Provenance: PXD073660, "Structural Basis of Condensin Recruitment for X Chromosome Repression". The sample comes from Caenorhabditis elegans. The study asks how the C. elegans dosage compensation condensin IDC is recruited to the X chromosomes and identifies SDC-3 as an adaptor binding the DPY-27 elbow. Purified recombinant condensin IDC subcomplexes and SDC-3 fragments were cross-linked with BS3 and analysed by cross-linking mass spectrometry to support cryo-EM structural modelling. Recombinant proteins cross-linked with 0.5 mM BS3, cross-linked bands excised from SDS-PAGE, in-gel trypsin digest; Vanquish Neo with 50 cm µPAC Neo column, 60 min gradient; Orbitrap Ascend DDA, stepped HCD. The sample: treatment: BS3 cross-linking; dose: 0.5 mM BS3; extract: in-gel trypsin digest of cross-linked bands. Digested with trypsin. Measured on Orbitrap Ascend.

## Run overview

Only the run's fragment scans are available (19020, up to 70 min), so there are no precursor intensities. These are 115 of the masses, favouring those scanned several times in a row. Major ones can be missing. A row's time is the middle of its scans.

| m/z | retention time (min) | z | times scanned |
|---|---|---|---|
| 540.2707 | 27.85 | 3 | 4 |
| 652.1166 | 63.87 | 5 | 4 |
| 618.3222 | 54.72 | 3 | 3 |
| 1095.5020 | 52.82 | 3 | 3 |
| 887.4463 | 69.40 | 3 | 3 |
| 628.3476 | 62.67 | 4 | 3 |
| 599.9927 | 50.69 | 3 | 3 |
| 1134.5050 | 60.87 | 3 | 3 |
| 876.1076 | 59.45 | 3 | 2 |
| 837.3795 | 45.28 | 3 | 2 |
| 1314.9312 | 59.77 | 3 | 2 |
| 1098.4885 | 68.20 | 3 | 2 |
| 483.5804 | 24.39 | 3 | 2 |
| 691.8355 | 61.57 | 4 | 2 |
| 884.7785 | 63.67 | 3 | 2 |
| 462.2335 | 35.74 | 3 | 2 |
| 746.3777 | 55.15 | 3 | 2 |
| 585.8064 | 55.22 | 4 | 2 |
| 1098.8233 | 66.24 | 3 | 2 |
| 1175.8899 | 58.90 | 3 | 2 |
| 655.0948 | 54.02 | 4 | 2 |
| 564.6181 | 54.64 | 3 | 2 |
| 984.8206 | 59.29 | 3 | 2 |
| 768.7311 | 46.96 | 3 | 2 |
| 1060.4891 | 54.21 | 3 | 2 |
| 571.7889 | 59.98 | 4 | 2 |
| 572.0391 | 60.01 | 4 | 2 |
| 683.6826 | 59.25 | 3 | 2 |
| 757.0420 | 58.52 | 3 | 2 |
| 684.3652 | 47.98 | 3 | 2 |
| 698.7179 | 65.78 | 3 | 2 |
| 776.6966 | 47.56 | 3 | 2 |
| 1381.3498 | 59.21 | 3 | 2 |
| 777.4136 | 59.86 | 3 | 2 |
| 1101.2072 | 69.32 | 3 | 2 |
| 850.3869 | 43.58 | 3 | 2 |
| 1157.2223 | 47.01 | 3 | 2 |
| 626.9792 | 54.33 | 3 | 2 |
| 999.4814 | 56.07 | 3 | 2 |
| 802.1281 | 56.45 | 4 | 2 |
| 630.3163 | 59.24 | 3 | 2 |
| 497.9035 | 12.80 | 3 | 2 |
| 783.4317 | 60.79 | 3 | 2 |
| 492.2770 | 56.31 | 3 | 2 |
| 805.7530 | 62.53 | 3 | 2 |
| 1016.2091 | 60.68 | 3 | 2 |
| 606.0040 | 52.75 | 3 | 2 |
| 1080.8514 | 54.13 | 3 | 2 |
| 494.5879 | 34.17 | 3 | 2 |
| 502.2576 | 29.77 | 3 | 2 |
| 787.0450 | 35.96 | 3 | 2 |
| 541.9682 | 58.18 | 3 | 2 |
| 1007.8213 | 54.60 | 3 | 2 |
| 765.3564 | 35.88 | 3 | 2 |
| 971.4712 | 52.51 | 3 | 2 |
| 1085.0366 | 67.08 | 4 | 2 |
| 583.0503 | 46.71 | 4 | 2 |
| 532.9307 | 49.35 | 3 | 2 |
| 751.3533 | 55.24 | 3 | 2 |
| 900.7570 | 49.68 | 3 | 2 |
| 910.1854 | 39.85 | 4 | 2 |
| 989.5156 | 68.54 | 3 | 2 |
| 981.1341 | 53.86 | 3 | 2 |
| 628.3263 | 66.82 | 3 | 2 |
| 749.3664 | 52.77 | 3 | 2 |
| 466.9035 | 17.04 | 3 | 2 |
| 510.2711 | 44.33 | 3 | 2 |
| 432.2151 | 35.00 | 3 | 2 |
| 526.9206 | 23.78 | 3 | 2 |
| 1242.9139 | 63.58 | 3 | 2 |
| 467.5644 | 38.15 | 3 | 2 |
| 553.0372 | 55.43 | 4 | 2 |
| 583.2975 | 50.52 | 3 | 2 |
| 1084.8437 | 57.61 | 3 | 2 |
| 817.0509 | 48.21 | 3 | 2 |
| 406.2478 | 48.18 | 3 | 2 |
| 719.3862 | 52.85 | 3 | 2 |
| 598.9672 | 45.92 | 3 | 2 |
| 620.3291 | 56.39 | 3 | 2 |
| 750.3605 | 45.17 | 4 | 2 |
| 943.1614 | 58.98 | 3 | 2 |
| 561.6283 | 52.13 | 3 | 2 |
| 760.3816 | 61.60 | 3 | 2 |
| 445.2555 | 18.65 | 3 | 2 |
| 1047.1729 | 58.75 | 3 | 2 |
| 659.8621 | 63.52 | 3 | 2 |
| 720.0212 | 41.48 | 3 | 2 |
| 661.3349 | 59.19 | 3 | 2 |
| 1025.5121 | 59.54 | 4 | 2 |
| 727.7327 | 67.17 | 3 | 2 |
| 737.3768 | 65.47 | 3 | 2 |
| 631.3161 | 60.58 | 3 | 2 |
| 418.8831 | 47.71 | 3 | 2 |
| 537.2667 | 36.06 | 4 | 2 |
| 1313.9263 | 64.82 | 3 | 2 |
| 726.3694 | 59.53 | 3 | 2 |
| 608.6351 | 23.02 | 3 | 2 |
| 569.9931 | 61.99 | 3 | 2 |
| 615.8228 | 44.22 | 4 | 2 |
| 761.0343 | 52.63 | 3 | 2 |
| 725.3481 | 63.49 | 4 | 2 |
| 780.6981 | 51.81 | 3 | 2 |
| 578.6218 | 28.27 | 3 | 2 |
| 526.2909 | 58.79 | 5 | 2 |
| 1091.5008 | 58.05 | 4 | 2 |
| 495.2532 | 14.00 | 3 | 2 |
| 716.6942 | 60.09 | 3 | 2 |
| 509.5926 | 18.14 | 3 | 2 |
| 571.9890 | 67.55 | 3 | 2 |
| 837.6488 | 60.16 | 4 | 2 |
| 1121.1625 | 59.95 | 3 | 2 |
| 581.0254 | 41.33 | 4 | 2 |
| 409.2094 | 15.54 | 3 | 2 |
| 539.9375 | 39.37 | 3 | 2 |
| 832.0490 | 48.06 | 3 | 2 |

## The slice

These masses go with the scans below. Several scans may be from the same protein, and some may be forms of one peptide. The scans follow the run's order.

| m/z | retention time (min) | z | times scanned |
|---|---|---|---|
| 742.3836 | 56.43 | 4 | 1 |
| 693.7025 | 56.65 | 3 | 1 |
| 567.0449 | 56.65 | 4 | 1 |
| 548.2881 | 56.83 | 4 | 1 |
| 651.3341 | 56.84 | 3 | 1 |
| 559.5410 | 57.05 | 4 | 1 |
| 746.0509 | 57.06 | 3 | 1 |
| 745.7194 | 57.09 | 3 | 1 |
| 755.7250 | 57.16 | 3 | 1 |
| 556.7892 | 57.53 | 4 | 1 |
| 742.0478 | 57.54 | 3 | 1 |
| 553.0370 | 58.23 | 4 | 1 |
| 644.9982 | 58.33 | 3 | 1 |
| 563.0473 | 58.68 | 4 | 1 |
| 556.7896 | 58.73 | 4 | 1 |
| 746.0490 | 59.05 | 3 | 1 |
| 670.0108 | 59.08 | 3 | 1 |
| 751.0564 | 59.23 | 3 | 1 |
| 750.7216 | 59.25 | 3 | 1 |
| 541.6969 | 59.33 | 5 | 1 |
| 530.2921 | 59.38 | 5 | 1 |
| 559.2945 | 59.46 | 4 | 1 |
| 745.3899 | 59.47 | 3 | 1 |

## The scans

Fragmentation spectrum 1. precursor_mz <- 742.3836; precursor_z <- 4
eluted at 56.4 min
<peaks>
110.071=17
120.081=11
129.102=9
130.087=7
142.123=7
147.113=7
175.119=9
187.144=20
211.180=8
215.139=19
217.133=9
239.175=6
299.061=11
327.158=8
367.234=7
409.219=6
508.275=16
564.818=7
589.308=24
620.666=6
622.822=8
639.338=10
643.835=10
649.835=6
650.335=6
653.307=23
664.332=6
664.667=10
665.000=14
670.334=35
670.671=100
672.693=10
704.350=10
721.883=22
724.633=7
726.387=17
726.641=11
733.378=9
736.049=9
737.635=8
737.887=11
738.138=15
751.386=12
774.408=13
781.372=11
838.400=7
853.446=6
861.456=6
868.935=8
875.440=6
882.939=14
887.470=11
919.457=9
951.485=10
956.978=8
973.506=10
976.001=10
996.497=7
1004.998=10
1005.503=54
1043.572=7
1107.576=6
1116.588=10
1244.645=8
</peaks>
Interpreted peaks: y1 = 147.113, y7 = 838.400, y8 = 951.485, y10 = 1107.576, y11 = 1244.645, y11(2+) = 622.822, y15(2+) = 868.935, y16(2+) = 919.457, y17(2+) = 976.001, y22(3+) = 853.446, y25(4+) = 724.633, b4 = 409.219, b7 = 751.386, b13(2+) = 737.887, b16(3+) = 620.666, b18(3+) = 672.693, y1-H2O = 129.102, y1-NH3 = 130.087, y10-CH4SO = 1043.572, y16-CH4SO(2+) = 887.470, precursor-CH4SO(4+) = 726.387, precursor-NH3(4+) = 738.138, immonium H = 110.071, immonium F = 120.081, precursor-CH4SO(4+) iso1 = 726.641
Possible peptides:
  ASLHLNN[+0.9840]HKITPFTFHGVISNITEM[+15.9949]K [0.45]
  ASLHLN[+0.9840]NHKITPFTFHGVISNITEM[+15.9949]K [0.30]
  ASLHLNNHKITPFTFHGVISNITEM[+15.9949]K selected as M+1 [0.10]

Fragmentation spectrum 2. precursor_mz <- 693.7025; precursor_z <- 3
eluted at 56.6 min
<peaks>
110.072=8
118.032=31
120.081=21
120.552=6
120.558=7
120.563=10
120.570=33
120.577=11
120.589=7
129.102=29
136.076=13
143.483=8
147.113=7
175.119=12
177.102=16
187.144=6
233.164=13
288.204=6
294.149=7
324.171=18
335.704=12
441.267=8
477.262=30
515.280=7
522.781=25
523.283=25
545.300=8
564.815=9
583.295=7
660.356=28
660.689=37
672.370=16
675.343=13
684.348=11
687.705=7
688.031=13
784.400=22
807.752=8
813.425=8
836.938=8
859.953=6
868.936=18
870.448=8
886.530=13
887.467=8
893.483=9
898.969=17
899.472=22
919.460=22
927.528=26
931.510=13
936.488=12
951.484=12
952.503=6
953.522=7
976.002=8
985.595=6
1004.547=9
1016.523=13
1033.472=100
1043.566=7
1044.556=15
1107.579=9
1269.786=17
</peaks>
Interpreted peaks: y1 = 147.113, y2 = 294.149, y8 = 951.484, y10 = 1107.579, y15(2+) = 868.936, y16(2+) = 919.460, y17(2+) = 976.002, b9(2+) = 515.280, b10(2+) = 564.815, b16(2+) = 893.483, y1-H2O = 129.102, y15-CH4SO(2+) = 836.938, y16-CH4SO(2+) = 887.467, b6-H2O(2+) = 335.704, precursor-CH4SO(3+) = 672.370, precursor-H2O(3+) = 687.705, precursor-NH3(3+) = 688.031, immonium H = 110.072, immonium F = 120.081
Possible peptides:
  KITPFTFHGVISNITEM[+15.9949]K [0.90]

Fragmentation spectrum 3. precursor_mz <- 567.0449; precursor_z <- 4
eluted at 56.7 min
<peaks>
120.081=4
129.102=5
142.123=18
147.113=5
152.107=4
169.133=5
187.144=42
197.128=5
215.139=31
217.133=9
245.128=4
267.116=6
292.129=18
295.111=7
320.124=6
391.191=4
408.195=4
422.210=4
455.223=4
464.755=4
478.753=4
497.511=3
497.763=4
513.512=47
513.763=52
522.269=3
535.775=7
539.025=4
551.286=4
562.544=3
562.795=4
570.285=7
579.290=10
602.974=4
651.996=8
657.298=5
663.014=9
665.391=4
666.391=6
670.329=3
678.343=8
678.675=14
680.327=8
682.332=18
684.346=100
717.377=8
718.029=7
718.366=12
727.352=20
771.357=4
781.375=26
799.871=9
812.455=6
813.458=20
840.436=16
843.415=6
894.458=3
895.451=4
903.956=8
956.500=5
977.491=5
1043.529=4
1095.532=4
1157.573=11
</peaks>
Interpreted peaks: y1 = 147.113, y4 = 551.286, y5 = 680.327, y6 = 781.375, y6(2+) = 391.191, y7 = 894.458, y9 = 1095.532, y15(2+) = 903.956, y15(3+) = 602.974, y16(2+) = 977.491, y16(3+) = 651.996, y17(3+) = 684.346, y17(4+) = 513.512, y18(3+) = 718.029, b2 = 215.139, y1-H2O = 129.102, y6-CH4SO = 717.377, y15-NH3(2+) = 895.451, b2-H2O = 197.128, a2 = 187.144, precursor-H2O(4+) = 562.544, immonium F = 120.081, y17(4+) iso1 = 513.763, precursor-H2O(4+) iso1 = 562.795, y18(3+) iso1 = 718.366
Possible peptides:
  ITPFTFH[+57.0215]GVISNITEM[+15.9949]KEK [0.65]

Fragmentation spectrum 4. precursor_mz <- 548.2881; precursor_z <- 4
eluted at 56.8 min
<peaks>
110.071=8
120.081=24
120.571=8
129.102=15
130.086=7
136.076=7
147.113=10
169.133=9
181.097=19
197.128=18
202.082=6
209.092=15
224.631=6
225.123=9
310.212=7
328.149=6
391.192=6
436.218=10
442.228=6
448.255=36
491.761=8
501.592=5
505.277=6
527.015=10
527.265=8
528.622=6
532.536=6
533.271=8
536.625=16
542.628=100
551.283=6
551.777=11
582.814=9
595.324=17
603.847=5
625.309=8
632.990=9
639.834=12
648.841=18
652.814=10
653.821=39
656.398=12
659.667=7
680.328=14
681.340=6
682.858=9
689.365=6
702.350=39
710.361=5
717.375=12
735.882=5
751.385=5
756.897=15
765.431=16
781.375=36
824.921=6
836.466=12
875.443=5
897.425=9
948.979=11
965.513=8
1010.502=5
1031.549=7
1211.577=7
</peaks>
Interpreted peaks: y1 = 147.113, y4 = 551.283, y5 = 680.328, y6 = 781.375, y6(2+) = 391.192, y12(2+) = 682.858, y13(2+) = 751.385, y14(2+) = 824.921, y15(2+) = 875.443, y16(2+) = 948.979, y16(3+) = 632.990, b2 = 197.128, b6 = 689.365, b8(2+) = 442.228, b9(2+) = 491.761, b12(2+) = 648.841, y1-H2O = 129.102, y1-NH3 = 130.086, y4-H2O = 533.271, y6-CH4SO = 717.375, b11-H2O(2+) = 582.814, b12-H2O(2+) = 639.834, a2 = 169.133, immonium H = 110.071, immonium F = 120.081
Possible peptides:
  IT[-18.0106]PFTFHGVISNITEM[+15.9949]KEK [0.85]

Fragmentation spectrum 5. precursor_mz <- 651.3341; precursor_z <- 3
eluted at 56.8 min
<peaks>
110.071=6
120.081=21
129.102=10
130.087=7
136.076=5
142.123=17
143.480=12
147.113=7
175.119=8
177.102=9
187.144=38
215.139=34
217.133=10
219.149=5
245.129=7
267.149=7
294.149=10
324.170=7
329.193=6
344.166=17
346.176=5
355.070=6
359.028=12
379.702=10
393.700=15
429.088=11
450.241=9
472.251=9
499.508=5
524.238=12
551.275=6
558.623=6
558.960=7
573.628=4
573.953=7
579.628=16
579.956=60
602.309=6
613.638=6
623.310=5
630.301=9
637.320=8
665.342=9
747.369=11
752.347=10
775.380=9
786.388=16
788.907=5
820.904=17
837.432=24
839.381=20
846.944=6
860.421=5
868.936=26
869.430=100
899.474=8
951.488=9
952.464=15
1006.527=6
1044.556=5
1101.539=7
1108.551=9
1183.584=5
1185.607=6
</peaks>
Interpreted peaks: y1 = 147.113, y2 = 294.149, y4 = 524.238, y5 = 637.320, y6 = 752.347, y7 = 839.381, y8 = 952.464, y10 = 1108.551, y11(2+) = 623.310, y13(2+) = 747.369, y14(2+) = 820.904, y15(2+) = 869.430, y15(3+) = 579.956, y16(3+) = 613.638, b2 = 215.139, y1-H2O = 129.102, y1-NH3 = 130.087, y7-CH4SO = 775.380, y10-CH4SO = 1044.556, y14-CH4SO(2+) = 788.907, y15-CH4SO(2+) = 837.432, y15-H2O(2+) = 860.421, a2 = 187.144, PF-CO internal = 217.133, PF internal = 245.129, TPF internal = 346.176, PFTFH internal = 630.301, immonium H = 110.071, immonium F = 120.081
Possible peptides:
  ITPFTFHGVISN[+0.9840]ITEM[+15.9949]K [0.99]

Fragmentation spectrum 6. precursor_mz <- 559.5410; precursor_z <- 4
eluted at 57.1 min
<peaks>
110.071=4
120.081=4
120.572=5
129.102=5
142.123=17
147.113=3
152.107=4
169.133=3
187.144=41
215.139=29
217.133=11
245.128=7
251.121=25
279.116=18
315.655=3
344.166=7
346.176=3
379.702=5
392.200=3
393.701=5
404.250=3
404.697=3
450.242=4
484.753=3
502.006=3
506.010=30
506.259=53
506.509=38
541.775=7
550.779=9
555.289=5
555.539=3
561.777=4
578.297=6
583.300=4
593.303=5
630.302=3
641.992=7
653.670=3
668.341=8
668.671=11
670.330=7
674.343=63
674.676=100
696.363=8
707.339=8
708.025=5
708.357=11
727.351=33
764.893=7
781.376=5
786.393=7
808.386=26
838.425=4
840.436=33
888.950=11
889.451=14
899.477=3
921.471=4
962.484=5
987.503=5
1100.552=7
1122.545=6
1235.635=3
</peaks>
Interpreted peaks: nothing assigned
Possible peptides: no reliable match

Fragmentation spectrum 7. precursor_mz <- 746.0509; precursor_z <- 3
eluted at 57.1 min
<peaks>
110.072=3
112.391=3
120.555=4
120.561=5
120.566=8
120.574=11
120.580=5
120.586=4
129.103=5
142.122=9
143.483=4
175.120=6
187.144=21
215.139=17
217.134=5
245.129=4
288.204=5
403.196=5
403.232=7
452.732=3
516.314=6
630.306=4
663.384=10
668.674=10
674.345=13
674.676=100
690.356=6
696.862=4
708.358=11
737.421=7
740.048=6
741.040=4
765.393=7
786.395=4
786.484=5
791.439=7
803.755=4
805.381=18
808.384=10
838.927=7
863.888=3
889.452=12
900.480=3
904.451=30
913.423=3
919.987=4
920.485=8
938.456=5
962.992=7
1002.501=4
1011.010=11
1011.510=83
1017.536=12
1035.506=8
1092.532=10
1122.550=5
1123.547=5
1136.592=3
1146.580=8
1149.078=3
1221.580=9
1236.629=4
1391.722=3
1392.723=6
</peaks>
Interpreted peaks: y9 = 1123.547, y10 = 1236.629, y12 = 1392.723, y12(2+) = 696.862, y13(2+) = 765.393, y14(2+) = 838.927, y15(2+) = 889.452, y16(2+) = 962.992, y17(2+) = 1011.510, y17(3+) = 674.676, y18(3+) = 708.358, b2 = 215.139, y1-H2O = 129.103, y17-H2O(2+) = 1002.501, a2 = 187.144, precursor-H2O(3+) = 740.048, PFTFH internal = 630.306, immonium H = 110.072
Possible peptides:
  ITPFTFHGVIS[+27.9949]NITEM[+15.9949]KEK [0.20]
  ITPFTFHGVISNIT[+27.9949]EM[+15.9949]KEK [0.15]
The doubt is over which residue is modified.

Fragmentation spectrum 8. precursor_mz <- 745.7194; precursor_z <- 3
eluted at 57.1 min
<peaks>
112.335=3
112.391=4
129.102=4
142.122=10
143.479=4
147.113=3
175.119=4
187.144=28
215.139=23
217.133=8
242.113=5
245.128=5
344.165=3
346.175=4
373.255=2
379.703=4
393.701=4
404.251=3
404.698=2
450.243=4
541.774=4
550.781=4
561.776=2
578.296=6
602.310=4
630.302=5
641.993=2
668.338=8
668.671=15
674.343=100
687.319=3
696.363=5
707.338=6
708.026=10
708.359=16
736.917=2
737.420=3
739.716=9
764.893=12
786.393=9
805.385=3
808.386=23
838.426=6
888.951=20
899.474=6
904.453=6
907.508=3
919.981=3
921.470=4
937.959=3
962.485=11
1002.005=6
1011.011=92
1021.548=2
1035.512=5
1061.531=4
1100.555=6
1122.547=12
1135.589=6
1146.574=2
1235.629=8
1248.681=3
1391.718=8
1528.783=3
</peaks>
Interpreted peaks: nothing assigned
Possible peptides: not identified

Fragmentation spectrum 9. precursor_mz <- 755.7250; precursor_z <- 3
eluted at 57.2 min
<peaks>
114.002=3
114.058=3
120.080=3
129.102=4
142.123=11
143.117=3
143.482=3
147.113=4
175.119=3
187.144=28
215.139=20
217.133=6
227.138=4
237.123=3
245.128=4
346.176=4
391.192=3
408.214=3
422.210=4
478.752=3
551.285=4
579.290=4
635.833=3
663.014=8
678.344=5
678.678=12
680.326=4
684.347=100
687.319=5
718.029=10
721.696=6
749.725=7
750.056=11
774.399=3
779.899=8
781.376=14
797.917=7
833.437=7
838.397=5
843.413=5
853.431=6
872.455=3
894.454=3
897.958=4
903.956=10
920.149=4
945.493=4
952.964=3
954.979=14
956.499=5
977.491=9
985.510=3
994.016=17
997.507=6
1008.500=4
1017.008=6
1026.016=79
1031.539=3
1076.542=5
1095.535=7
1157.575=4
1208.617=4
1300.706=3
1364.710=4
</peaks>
Against scan 4, this peptide measures about 75.03 Da heavier. Recurring here: scan 4's y1, y4, y5, y6 and y6(2+).
Interpreted peaks: y1 = 147.113, y4 = 551.285, y5 = 680.326, y6 = 781.376, y6(2+) = 391.192, y7 = 894.454, y8 = 1008.500, y9 = 1095.535, y10 = 1208.617, y12 = 1364.710, y13(2+) = 779.899, y14(2+) = 853.431, y15(2+) = 903.956, y16(2+) = 977.491, y17(2+) = 1026.016, y17(3+) = 684.347, y18(2+) = 1076.542, y18(3+) = 718.029, b2 = 215.139, y1-H2O = 129.102, y9-CH4SO = 1031.539, y12-CH4SO = 1300.706, y16-CH4SO(2+) = 945.493, y17-CH4SO(2+) = 994.016, y17-H2O(2+) = 1017.008, a2 = 187.144, precursor-H2O(3+) = 749.725, precursor-NH3(3+) = 750.056, PF-CO internal = 217.133, PF internal = 245.128, TPF internal = 346.176, immonium F = 120.080
Possible peptides:
  ITPFTFH[+57.0215]GVISNITEM[+15.9949]KEK [0.75]

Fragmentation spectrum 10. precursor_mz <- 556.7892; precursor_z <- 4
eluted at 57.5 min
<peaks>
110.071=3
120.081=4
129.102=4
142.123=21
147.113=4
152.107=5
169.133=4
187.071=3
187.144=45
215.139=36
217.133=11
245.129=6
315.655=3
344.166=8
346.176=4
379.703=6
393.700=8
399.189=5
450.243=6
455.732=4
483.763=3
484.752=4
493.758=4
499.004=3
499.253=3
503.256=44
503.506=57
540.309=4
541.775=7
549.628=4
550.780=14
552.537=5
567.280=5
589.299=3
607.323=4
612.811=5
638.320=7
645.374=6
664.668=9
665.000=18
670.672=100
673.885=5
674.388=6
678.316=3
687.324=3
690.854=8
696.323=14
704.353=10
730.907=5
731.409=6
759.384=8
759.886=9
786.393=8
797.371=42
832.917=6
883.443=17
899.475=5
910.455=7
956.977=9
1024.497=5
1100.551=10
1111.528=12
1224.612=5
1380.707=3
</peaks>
Compared with scan 5, the neutral mass is about 272.15 Da heavier. The peaks in common include scan 5's b2 and y1. Shifted by that mass, divided by the ion's charge: that scan's y6 to 1024.497 (y8 here), y7 to 1111.528 (y9 here), y8 to 1224.612 (y10 here), y10 to 1380.707 (y12 here), y11(2+) to 759.384 (y13(2+) here).
Interpreted peaks: y1 = 147.113, y4 = 567.280, y5 = 696.323, y6 = 797.371, y6(2+) = 399.189, y7 = 910.455, y7(2+) = 455.732, y8 = 1024.497, y9 = 1111.528, y10 = 1224.612, y10(2+) = 612.811, y12 = 1380.707, y12(2+) = 690.854, y13(2+) = 759.384, y14(2+) = 832.917, y15(2+) = 883.443, y15(3+) = 589.299, y16(2+) = 956.977, y16(3+) = 638.320, y17(3+) = 670.672, y17(4+) = 503.256, y18(3+) = 704.353, b2 = 215.139, y1-H2O = 129.102, y5-H2O = 678.316, a2 = 187.144, precursor-NH3(4+) = 552.537, PF-CO internal = 217.133, PF internal = 245.129, TPF internal = 346.176, PFTFHG internal = 687.324, immonium H = 110.071, immonium F = 120.081, y17(4+) iso1 = 503.506, y13(2+) iso1 = 759.886
Possible peptides:
  ITPFTFHGVISNITEM[+31.9898]KEK [0.90]

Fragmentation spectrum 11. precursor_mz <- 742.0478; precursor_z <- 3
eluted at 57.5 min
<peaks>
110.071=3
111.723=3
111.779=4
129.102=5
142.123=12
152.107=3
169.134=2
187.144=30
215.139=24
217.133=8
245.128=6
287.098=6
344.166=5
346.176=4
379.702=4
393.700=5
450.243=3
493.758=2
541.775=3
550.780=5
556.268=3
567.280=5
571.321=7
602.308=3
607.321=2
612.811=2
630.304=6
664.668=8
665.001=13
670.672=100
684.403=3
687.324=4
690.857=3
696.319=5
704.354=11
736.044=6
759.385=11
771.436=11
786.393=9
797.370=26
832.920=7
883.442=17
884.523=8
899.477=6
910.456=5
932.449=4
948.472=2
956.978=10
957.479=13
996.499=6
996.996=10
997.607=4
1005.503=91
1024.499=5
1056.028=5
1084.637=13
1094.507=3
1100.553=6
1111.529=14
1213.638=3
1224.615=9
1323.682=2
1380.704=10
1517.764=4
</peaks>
The same neutral mass as scan 10, in a different charge state and at about the same time. Shared peaks include scan 10's y12, y12(2+), y13(2+), y14(2+), y15(2+), y16(2+), y17(3+) and y18(3+).
Interpreted peaks: y4 = 567.280, y5 = 696.319, y6 = 797.370, y7 = 910.456, y8 = 1024.499, y9 = 1111.529, y9(2+) = 556.268, y10 = 1224.615, y10(2+) = 612.811, y11 = 1323.682, y12 = 1380.704, y12(2+) = 690.857, y13 = 1517.764, y13(2+) = 759.385, y14(2+) = 832.920, y15(2+) = 883.442, y16(2+) = 956.978, y17(2+) = 1005.503, y17(3+) = 670.672, y18(2+) = 1056.028, y18(3+) = 704.354, b2 = 215.139, y1-H2O = 129.102, y9-NH3 = 1094.507, y16-NH3(2+) = 948.472, y17-H2O(2+) = 996.499, y17-NH3(2+) = 996.996, a2 = 187.144, precursor-H2O(3+) = 736.044, PF-CO internal = 217.133, PF internal = 245.128, TPF internal = 346.176, PFTFH internal = 630.304, PFTFHG internal = 687.324, immonium H = 110.071, y16(2+) iso1 = 957.479
Possible peptides:
  ITPFTFHGVISNITEM[+31.9898]KEK [0.90]

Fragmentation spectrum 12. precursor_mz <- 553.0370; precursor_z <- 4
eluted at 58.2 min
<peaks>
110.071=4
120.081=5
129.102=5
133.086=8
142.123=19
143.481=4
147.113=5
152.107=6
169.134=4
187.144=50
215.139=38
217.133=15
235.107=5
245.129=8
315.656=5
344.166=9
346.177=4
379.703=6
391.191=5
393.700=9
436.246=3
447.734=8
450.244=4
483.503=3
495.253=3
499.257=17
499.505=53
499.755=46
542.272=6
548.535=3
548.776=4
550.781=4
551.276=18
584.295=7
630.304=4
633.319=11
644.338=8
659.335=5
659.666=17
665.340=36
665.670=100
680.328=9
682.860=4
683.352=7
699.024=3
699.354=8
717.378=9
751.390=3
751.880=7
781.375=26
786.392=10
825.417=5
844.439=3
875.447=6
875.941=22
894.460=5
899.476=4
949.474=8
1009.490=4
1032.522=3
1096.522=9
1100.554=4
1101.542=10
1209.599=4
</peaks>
Compared with scan 5, the neutral mass is about 257.14 Da heavier. Shared peaks include scan 5's b2 and y1. Moved by the same mass: that scan's y4 to 781.375 (y6 here), y5 to 894.460 (y7 here), y6 to 1009.490 (y8 here), y7 to 1096.522 (y9 here), y8 to 1209.599 (y10 here).
Interpreted peaks: y1 = 147.113, y5 = 680.328, y6 = 781.375, y6(2+) = 391.191, y7 = 894.460, y7(2+) = 447.734, y8 = 1009.490, y9 = 1096.522, y10 = 1209.599, y12(2+) = 683.352, y13(2+) = 751.880, y14(2+) = 825.417, y15(2+) = 875.941, y15(3+) = 584.295, y16(2+) = 949.474, y16(3+) = 633.319, y17(3+) = 665.670, y17(4+) = 499.505, y18(3+) = 699.354, b2 = 215.139, b7 = 844.439, y1-H2O = 129.102, y6-CH4SO = 717.378, y9-CH4SO = 1032.522, a2 = 187.144, precursor-H2O(4+) = 548.535, precursor-NH3(4+) = 548.776, PF-CO internal = 217.133, PF internal = 245.129, TPF internal = 346.177, PFTFH internal = 630.304, immonium H = 110.071, immonium F = 120.081, y17(4+) iso1 = 499.755
Possible peptides:
  ITPFTFHGVISN[+0.9840]ITEM[+15.9949]KEK [0.99]

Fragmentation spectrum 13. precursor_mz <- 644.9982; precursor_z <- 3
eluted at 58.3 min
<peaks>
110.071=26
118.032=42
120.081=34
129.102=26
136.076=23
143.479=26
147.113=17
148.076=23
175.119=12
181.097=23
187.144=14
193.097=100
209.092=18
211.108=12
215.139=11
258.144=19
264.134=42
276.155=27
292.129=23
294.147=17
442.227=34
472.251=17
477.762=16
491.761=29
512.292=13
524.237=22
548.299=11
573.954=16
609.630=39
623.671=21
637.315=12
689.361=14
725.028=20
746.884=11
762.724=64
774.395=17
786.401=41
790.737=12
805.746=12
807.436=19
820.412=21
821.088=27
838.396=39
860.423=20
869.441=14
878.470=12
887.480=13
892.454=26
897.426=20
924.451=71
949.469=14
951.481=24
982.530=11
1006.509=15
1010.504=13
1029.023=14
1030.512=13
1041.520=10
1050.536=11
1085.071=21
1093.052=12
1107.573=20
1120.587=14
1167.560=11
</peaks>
Interpreted peaks: y1 = 147.113, y2 = 294.147, y4 = 524.237, y5 = 637.315, y7 = 838.396, y8 = 951.481, y9 = 1050.536, y10 = 1107.573, y13(2+) = 746.884, b6 = 689.361, b8(2+) = 442.227, b9(2+) = 491.761, b10(2+) = 548.299, y1-H2O = 129.102, y7-CH4SO = 774.395, y8-CH4SO = 887.480, y15-NH3(2+) = 860.423, precursor-CH4SO(3+) = 623.671, immonium H = 110.071, immonium F = 120.081
Possible peptides:
  IT[-18.0106]PFTFHGVISNITEM[+15.9949]K [0.45]
  ITPFT[-18.0106]FHGVISNITEM[+15.9949]K [0.15]
The doubt is over which residue is modified.

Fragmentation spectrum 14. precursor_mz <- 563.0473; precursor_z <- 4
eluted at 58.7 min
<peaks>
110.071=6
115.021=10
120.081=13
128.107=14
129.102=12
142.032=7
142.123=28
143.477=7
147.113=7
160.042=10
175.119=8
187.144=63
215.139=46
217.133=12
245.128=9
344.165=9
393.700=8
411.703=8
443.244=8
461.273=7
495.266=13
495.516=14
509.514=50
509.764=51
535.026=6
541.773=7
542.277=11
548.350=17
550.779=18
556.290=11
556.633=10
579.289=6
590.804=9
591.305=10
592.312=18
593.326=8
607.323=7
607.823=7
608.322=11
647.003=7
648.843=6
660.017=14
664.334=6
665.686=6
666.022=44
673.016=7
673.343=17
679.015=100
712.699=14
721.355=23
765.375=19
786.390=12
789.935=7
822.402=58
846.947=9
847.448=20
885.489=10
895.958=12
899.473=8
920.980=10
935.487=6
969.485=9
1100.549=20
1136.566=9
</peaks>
Relative to scan 10, the neutral mass is about 25.03 Da heavier. Recurring here: scan 10's b2 and y1. Moved by the same mass, divided by the ion's charge: that scan's y4 to 592.312, y5 to 721.355, y6 to 822.402, y6(2+) to 411.703, y7 to 935.487.
Interpreted peaks: y1 = 147.113, y3 = 461.273, y4 = 592.312, y5 = 721.355, y6 = 822.402, y6(2+) = 411.703, y7 = 935.487, y9 = 1136.566, y15(2+) = 895.958, y16(2+) = 969.485, y17(3+) = 679.015, y17(4+) = 509.514, y18(3+) = 712.699, b2 = 215.139, y1-H2O = 129.102, b12-H2O(2+) = 648.843, a2 = 187.144, immonium H = 110.071, immonium F = 120.081, y17(4+) iso1 = 509.764
Possible peptides:
  ITPFTFHGVISNITEMK[+57.0215]EK [0.50]
  ITPFTFHGVISNITEMKE[+57.0215]K [0.20]
The doubt is over which residue is modified.

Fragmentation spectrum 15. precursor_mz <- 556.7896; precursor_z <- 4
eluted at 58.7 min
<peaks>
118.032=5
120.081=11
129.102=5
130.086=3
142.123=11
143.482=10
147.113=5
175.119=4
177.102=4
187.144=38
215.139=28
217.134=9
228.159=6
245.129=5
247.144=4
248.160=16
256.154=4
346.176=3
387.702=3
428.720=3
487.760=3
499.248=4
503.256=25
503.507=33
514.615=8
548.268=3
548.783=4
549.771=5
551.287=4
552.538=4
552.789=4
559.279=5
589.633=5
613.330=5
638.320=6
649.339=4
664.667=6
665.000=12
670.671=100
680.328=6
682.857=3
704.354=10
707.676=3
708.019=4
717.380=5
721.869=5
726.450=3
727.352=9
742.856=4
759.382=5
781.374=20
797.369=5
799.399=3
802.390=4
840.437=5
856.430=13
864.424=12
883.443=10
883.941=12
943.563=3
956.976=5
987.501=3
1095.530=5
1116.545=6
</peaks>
Compared with scan 12, the neutral mass is about 15.01 Da heavier. Shared peaks include scan 12's b2, y1, y5 and y6. Shifted by that mass, divided by the ion's charge: that scan's y13(2+) to 759.382, y15(2+) to 883.443, y16(2+) to 956.976, y16(3+) to 638.320, y17(3+) to 670.671.
Interpreted peaks: y1 = 147.113, y4 = 551.287, y5 = 680.328, y6 = 781.374, y9 = 1095.530, y9(2+) = 548.268, y12(2+) = 682.857, y13(2+) = 759.382, y15(2+) = 883.443, y16(2+) = 956.976, y16(3+) = 638.320, y17(3+) = 670.671, y17(4+) = 503.256, y18(3+) = 704.354, b2 = 215.139, y1-H2O = 129.102, y1-NH3 = 130.086, y6-CH4SO = 717.380, a2 = 187.144, PF-CO internal = 217.134, PF internal = 245.129, TPF internal = 346.176, immonium F = 120.081, y17(4+) iso1 = 503.507, y15(2+) iso1 = 883.941
Possible peptides:
  ITPFTFH[+15.9949]GVISNITEM[+15.9949]KEK [0.90]

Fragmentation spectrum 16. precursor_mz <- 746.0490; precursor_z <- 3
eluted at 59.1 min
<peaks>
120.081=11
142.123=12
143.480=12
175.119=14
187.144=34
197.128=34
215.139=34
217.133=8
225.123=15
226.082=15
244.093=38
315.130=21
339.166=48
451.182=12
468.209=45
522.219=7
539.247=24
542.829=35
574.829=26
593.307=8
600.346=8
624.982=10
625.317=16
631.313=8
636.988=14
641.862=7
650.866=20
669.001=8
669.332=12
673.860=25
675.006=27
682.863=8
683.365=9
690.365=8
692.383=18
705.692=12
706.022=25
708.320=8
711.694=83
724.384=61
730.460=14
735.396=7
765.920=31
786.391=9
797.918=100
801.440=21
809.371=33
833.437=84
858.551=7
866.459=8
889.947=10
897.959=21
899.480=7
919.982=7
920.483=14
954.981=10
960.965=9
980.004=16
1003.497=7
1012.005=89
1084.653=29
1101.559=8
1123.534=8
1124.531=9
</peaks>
Interpreted peaks: y5 = 708.320, y6 = 809.371, y9 = 1123.534, b2 = 215.139, b2-H2O = 197.128, a2 = 187.144, immonium F = 120.081, y9 iso1 = 1124.531
Possible peptides:
  ITPFTFHGVISNITEM[+15.9949]KEK[+27.9949] [0.30]
  ITPFTFHGVISNITEM[+15.9949]K[+27.9949]EK [0.10]
The doubt is over which residue is modified.

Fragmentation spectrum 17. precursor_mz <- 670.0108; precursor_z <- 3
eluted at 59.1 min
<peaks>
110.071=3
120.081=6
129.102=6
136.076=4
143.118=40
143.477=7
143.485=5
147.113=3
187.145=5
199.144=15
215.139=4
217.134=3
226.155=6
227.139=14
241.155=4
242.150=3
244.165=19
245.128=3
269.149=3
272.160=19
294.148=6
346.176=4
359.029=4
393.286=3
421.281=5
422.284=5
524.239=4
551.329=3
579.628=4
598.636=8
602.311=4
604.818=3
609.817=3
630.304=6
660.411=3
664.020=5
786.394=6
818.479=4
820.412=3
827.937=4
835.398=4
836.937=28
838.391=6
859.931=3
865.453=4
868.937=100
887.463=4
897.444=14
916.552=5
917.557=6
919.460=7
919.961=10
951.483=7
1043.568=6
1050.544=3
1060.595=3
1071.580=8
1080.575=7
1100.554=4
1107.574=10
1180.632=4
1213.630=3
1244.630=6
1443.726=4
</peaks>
Interpreted peaks: nothing assigned
Possible peptides: unassigned

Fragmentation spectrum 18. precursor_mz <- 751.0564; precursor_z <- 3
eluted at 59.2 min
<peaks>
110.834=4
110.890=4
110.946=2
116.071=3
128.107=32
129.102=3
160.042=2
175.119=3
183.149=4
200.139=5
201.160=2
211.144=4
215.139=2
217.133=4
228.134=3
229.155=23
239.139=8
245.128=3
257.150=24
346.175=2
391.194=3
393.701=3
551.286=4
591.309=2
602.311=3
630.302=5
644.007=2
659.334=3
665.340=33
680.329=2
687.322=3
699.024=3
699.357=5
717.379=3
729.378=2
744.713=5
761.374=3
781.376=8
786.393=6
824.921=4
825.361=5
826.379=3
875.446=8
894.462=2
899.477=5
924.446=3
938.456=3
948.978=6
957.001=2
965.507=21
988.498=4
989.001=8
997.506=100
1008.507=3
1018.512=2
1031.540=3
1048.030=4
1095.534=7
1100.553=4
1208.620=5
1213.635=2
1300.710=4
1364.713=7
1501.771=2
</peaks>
Against scan 15, this peptide measures about 27.02 Da heavier. Recurring here: scan 15's y4, y5, y6 and y9.
Interpreted peaks: y4 = 551.286, y5 = 680.329, y6 = 781.376, y6(2+) = 391.194, y7 = 894.462, y8 = 1008.507, y9 = 1095.534, y10 = 1208.620, y12 = 1364.713, y13 = 1501.771, y14(2+) = 824.921, y15(2+) = 875.446, y16(2+) = 948.978, y17(2+) = 997.506, y17(3+) = 665.340, y18(2+) = 1048.030, y18(3+) = 699.024, b16(2+) = 924.446, b17(2+) = 988.498, y6-CH4SO = 717.379, y9-CH4SO = 1031.540, y12-CH4SO = 1300.710, y17-CH4SO(2+) = 965.507, y17-NH3(2+) = 989.001, a1 = 129.102, NI-CO internal = 200.139, IT internal = 215.139, PF-CO internal = 217.133, NI internal = 228.134, PF internal = 245.128, TPF internal = 346.175, PFTFH internal = 630.302, PFTFHG internal = 687.322, y18(3+) iso1 = 699.357
Possible peptides:
  [+43.0058]-ITPFTFHGVISNITEM[+15.9949]KEK [0.85]

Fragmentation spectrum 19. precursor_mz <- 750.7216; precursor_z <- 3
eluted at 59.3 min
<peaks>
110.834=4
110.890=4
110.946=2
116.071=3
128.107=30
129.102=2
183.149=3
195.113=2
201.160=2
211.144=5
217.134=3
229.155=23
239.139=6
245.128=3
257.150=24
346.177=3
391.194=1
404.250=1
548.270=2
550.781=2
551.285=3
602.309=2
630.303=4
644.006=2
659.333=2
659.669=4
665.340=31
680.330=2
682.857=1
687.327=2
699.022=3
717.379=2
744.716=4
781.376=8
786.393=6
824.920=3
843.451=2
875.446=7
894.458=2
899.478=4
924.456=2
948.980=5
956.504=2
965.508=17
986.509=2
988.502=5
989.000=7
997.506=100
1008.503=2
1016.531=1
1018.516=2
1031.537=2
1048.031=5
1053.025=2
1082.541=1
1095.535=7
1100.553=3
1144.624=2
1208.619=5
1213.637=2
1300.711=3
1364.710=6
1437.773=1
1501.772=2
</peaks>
Compared with scan 15, the neutral mass is about 26.01 Da heavier. The peaks in common include scan 15's y4, y5, y6, y9, y9(2+) and y12(2+).
Interpreted peaks: y3 = 404.250, y4 = 551.285, y5 = 680.330, y6 = 781.376, y6(2+) = 391.194, y7 = 894.458, y8 = 1008.503, y9 = 1095.535, y9(2+) = 548.270, y10 = 1208.619, y12 = 1364.710, y12(2+) = 682.857, y13 = 1501.772, y14(2+) = 824.920, y15(2+) = 875.446, y16(2+) = 948.980, y17(2+) = 997.506, y17(3+) = 665.340, y18(2+) = 1048.031, y18(3+) = 699.022, b2 = 257.150, y1-H2O = 129.102, y6-CH4SO = 717.379, y9-CH4SO = 1031.537, y10-CH4SO = 1144.624, y12-CH4SO = 1300.711, y13-CH4SO = 1437.773, y15-CH4SO(2+) = 843.451, y17-CH4SO(2+) = 965.508, y17-H2O(2+) = 988.502, y17-NH3(2+) = 989.000, b2-H2O = 239.139, a1 = 128.107, a2 = 229.155, precursor-H2O(3+) = 744.716, PF-CO internal = 217.134, PF internal = 245.128, TPF internal = 346.177, PFTFH internal = 630.303, PFTFHG internal = 687.327
Possible peptides:
  [+42.0106]-ITPFTFHGVISNITEM[+15.9949]KEK [0.90]

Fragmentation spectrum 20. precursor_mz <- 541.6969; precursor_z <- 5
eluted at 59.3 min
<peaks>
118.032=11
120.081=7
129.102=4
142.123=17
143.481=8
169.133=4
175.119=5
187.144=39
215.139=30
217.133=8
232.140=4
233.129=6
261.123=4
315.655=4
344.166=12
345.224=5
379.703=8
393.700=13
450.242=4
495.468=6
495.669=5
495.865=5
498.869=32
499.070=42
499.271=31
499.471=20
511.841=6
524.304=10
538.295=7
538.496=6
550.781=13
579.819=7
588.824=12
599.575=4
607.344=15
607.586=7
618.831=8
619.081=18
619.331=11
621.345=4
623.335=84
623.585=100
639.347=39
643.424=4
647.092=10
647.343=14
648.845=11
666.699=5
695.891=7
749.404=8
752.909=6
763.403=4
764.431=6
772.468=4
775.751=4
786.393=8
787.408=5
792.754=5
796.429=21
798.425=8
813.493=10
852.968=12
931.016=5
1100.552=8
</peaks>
Relative to scan 12, the neutral mass is about 495.33 Da heavier. Recurring here: that scan's b2. Shifted by that mass, divided by the ion's charge: scan 12's y12(2+) to 931.016 (y16(2+) here), y15(3+) to 749.404 (y19(3+) here), y16(3+) to 798.425 (y20(3+) here).
Interpreted peaks: y1 = 175.119, y2 = 232.140, y3 = 345.224, y5 = 643.424, y6 = 772.468, y8(2+) = 524.304, y9(2+) = 588.824, y10(2+) = 639.347, y11(2+) = 695.891, y12(2+) = 752.909, y13(2+) = 796.429, y14(2+) = 852.968, y16(2+) = 931.016, y17(3+) = 666.699, y19(3+) = 749.404, y20(3+) = 798.425, y21(5+) = 498.869, b2 = 215.139, b20(3+) = 787.408, y9-H2O(2+) = 579.819, y10-CH4SO(2+) = 607.344, y13-CH4SO(2+) = 764.431, b12-H2O(2+) = 648.845, a2 = 187.144, precursor-NH3(5+) = 538.295, immonium F = 120.081, y21(5+) iso1 = 499.070, y21(5+) iso2 = 499.271, y21(5+) iso3 = 499.471, precursor-NH3(5+) iso1 = 538.496
Possible peptides:
  ITPFTFHGVISNITEM[+15.9949]KEK[+57.0215]IIGR [0.70]

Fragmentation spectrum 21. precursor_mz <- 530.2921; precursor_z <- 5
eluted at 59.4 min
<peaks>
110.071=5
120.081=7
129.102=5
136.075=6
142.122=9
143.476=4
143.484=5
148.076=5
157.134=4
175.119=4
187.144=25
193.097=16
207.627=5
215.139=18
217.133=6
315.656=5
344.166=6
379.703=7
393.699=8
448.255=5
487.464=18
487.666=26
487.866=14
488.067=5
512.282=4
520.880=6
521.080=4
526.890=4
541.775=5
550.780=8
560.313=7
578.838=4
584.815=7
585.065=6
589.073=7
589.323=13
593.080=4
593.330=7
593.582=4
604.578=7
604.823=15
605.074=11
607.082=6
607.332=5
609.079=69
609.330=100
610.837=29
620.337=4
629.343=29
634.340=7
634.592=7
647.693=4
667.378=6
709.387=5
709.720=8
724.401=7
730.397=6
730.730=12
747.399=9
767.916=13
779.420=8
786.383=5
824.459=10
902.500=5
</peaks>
Relative to scan 12, this peptide measures about 438.31 Da heavier. Shared peaks include that scan's b2. Shifted by that mass, divided by the ion's charge: scan 12's y12(2+) to 902.500 (y16(2+) here), y15(3+) to 730.397 (y19(3+) here), y16(3+) to 779.420 (y20(3+) here).
Interpreted peaks: y1 = 175.119, y10(2+) = 610.837, y11(2+) = 667.378, y12(2+) = 724.401, y13(2+) = 767.916, y13(3+) = 512.282, y14(2+) = 824.459, y16(2+) = 902.500, y17(3+) = 647.693, y19(3+) = 730.397, y20(3+) = 779.420, y21(5+) = 487.464, b2 = 215.139, b5 = 560.313, y10-CH4SO(2+) = 578.838, a2 = 187.144, precursor-NH3(5+) = 526.890, immonium H = 110.071, immonium F = 120.081, y21(5+) iso1 = 487.666, y21(5+) iso2 = 487.866, y21(5+) iso3 = 488.067, y19(3+) iso1 = 730.730
Possible peptides:
  ITPFTFHGVISNITEM[+15.9949]KEKIIGR [0.99]

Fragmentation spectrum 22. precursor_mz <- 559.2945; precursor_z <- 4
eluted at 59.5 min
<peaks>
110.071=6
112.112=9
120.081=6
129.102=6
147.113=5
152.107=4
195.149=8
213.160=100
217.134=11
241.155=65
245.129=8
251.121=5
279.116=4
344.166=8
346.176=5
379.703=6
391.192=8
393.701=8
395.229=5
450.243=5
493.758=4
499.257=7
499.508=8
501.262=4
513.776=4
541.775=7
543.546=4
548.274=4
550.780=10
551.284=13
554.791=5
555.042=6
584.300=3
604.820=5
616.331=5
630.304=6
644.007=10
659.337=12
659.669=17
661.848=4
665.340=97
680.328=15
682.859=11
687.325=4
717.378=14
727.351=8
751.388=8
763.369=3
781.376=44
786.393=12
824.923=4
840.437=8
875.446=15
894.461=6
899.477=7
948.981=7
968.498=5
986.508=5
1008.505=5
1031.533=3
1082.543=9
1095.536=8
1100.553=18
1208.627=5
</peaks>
Relative to scan 15, the neutral mass is about 10.02 Da heavier. Recurring here: that scan's y1, y4, y5, y6, y9, y9(2+) and y12(2+).
Interpreted peaks: y1 = 147.113, y4 = 551.284, y5 = 680.328, y6 = 781.376, y6(2+) = 391.192, y7 = 894.461, y8 = 1008.505, y9 = 1095.536, y9(2+) = 548.274, y10 = 1208.627, y12(2+) = 682.859, y13(2+) = 751.388, y13(3+) = 501.262, y14(2+) = 824.923, y15(2+) = 875.446, y16(2+) = 948.981, y17(3+) = 665.340, y17(4+) = 499.257, b2 = 241.155, b9(2+) = 513.776, y1-H2O = 129.102, y5-CH4SO = 616.331, y6-CH4SO = 717.378, y6-H2O = 763.369, y9-CH4SO = 1031.533, b12-H2O(2+) = 661.848, a1 = 112.112, a2 = 213.160, precursor-H2O(4+) = 554.791, precursor-NH3(4+) = 555.042, PF-CO internal = 217.134, PF internal = 245.129, TPF internal = 346.176, PFTFH internal = 630.304, PFTFHG internal = 687.325, immonium H = 110.071, immonium F = 120.081, y17(4+) iso1 = 499.508
Possible peptides:
  [+26.0157]-ITPFTFHGVISNITEM[+15.9949]KEK [0.75]

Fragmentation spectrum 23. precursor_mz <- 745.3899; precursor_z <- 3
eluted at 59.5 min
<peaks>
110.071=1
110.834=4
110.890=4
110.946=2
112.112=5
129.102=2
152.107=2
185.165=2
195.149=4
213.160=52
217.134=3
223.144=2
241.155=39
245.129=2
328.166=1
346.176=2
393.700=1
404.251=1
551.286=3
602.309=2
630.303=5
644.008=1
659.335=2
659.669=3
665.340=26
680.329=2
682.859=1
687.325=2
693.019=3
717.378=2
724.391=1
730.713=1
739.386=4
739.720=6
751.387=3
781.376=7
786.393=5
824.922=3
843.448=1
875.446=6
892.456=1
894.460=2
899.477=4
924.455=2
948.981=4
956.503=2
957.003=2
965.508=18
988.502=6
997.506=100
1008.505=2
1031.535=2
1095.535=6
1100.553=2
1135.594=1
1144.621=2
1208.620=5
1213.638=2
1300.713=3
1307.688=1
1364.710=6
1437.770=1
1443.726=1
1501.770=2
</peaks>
Relative to scan 15, this peptide measures about 10.02 Da heavier. Recurring here: scan 15's y4, y5, y6, y9 and y12(2+).
Interpreted peaks: y3 = 404.251, y4 = 551.286, y5 = 680.329, y6 = 781.376, y7 = 894.460, y8 = 1008.505, y9 = 1095.535, y10 = 1208.620, y11 = 1307.688, y12 = 1364.710, y12(2+) = 682.859, y13 = 1501.770, y13(2+) = 751.387, y14(2+) = 824.922, y15(2+) = 875.446, y16(2+) = 948.981, y17(2+) = 997.506, y17(3+) = 665.340, b2 = 241.155, y1-H2O = 129.102, y6-CH4SO = 717.378, y9-CH4SO = 1031.535, y10-CH4SO = 1144.621, y12-CH4SO = 1300.713, y13-CH4SO = 1437.770, y15-CH4SO(2+) = 843.448, y17-CH4SO(2+) = 965.508, y17-H2O(2+) = 988.502, b2-H2O = 223.144, a1 = 112.112, a2 = 213.160, precursor-H2O(3+) = 739.386, precursor-NH3(3+) = 739.720, PF-CO internal = 217.134, PF internal = 245.129, TPF-H2O internal = 328.166, TPF internal = 346.176, PFTFH internal = 630.303, PFTFHG internal = 687.325, immonium H = 110.071
Possible peptides:
  [+26.0157]-ITPFTFHGVISNITEM[+15.9949]KEK [0.85]

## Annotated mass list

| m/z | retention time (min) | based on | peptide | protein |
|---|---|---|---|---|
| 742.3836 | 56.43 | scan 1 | ASLHLNN[+0.9840]HKITPFTFHGVISNITEM[+15.9949]K (modification uncertain) | sdc-3 |
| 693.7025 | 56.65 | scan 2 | KITPFTFHGVISNITEM[+15.9949]K | sdc-3 |
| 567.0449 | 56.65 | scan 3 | ITPFTFH[+57.0215]GVISNITEM[+15.9949]KEK (uncertain) | sdc-3, if the peptide is right |
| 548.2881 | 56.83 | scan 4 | IT[-18.0106]PFTFHGVISNITEM[+15.9949]KEK | sdc-3 |
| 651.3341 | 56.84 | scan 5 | ITPFTFHGVISN[+0.9840]ITEM[+15.9949]K | sdc-3 |
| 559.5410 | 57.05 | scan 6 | unlabelled | - |
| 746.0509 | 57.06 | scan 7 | ITPFTFHGVIS[+27.9949]NITEM[+15.9949]KEK (only a guess) | sdc-3, if the peptide is right |
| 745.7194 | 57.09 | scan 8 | unlabelled | - |
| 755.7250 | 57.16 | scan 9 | ITPFTFH[+57.0215]GVISNITEM[+15.9949]KEK (uncertain) | sdc-3, if the peptide is right |
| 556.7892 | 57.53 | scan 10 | ITPFTFHGVISNITEM[+31.9898]KEK | sdc-3 |
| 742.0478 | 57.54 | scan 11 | ITPFTFHGVISNITEM[+31.9898]KEK | sdc-3 |
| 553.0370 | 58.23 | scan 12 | ITPFTFHGVISN[+0.9840]ITEM[+15.9949]KEK | sdc-3 |
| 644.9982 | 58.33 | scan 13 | IT[-18.0106]PFTFHGVISNITEM[+15.9949]K (only a guess) | sdc-3, if the peptide is right |
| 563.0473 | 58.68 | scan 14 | ITPFTFHGVISNITEMK[+57.0215]EK (uncertain) | sdc-3, if the peptide is right |
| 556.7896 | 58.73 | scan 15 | ITPFTFH[+15.9949]GVISNITEM[+15.9949]KEK | sdc-3 |
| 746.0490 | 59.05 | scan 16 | ITPFTFHGVISNITEM[+15.9949]KEK[+27.9949] (only a guess) | sdc-3, if the peptide is right |
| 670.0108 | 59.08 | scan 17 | unlabelled | - |
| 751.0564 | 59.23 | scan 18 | [+43.0058]-ITPFTFHGVISNITEM[+15.9949]KEK | sdc-3 |
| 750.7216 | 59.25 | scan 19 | [+42.0106]-ITPFTFHGVISNITEM[+15.9949]KEK | sdc-3 |
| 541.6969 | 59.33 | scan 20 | ITPFTFHGVISNITEM[+15.9949]KEK[+57.0215]IIGR (uncertain) | sdc-3, if the peptide is right |
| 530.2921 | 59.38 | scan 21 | ITPFTFHGVISNITEM[+15.9949]KEKIIGR | sdc-3 |
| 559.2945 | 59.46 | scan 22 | [+26.0157]-ITPFTFHGVISNITEM[+15.9949]KEK (uncertain) | sdc-3, if the peptide is right |
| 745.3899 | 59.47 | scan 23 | [+26.0157]-ITPFTFHGVISNITEM[+15.9949]KEK | sdc-3 |

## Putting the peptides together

- Scans 1, 2, 4, 5, 10, 11, 12, 15, 18, 19, 21 and 23: 5 peptides of Zinc finger protein sdc-3 (sdc-3, P34706). These scans cover residues 1901-1932 of its 2150 residues. Scans 3, 7, 9, 13, 14, 16, 20 and 22 may belong here too.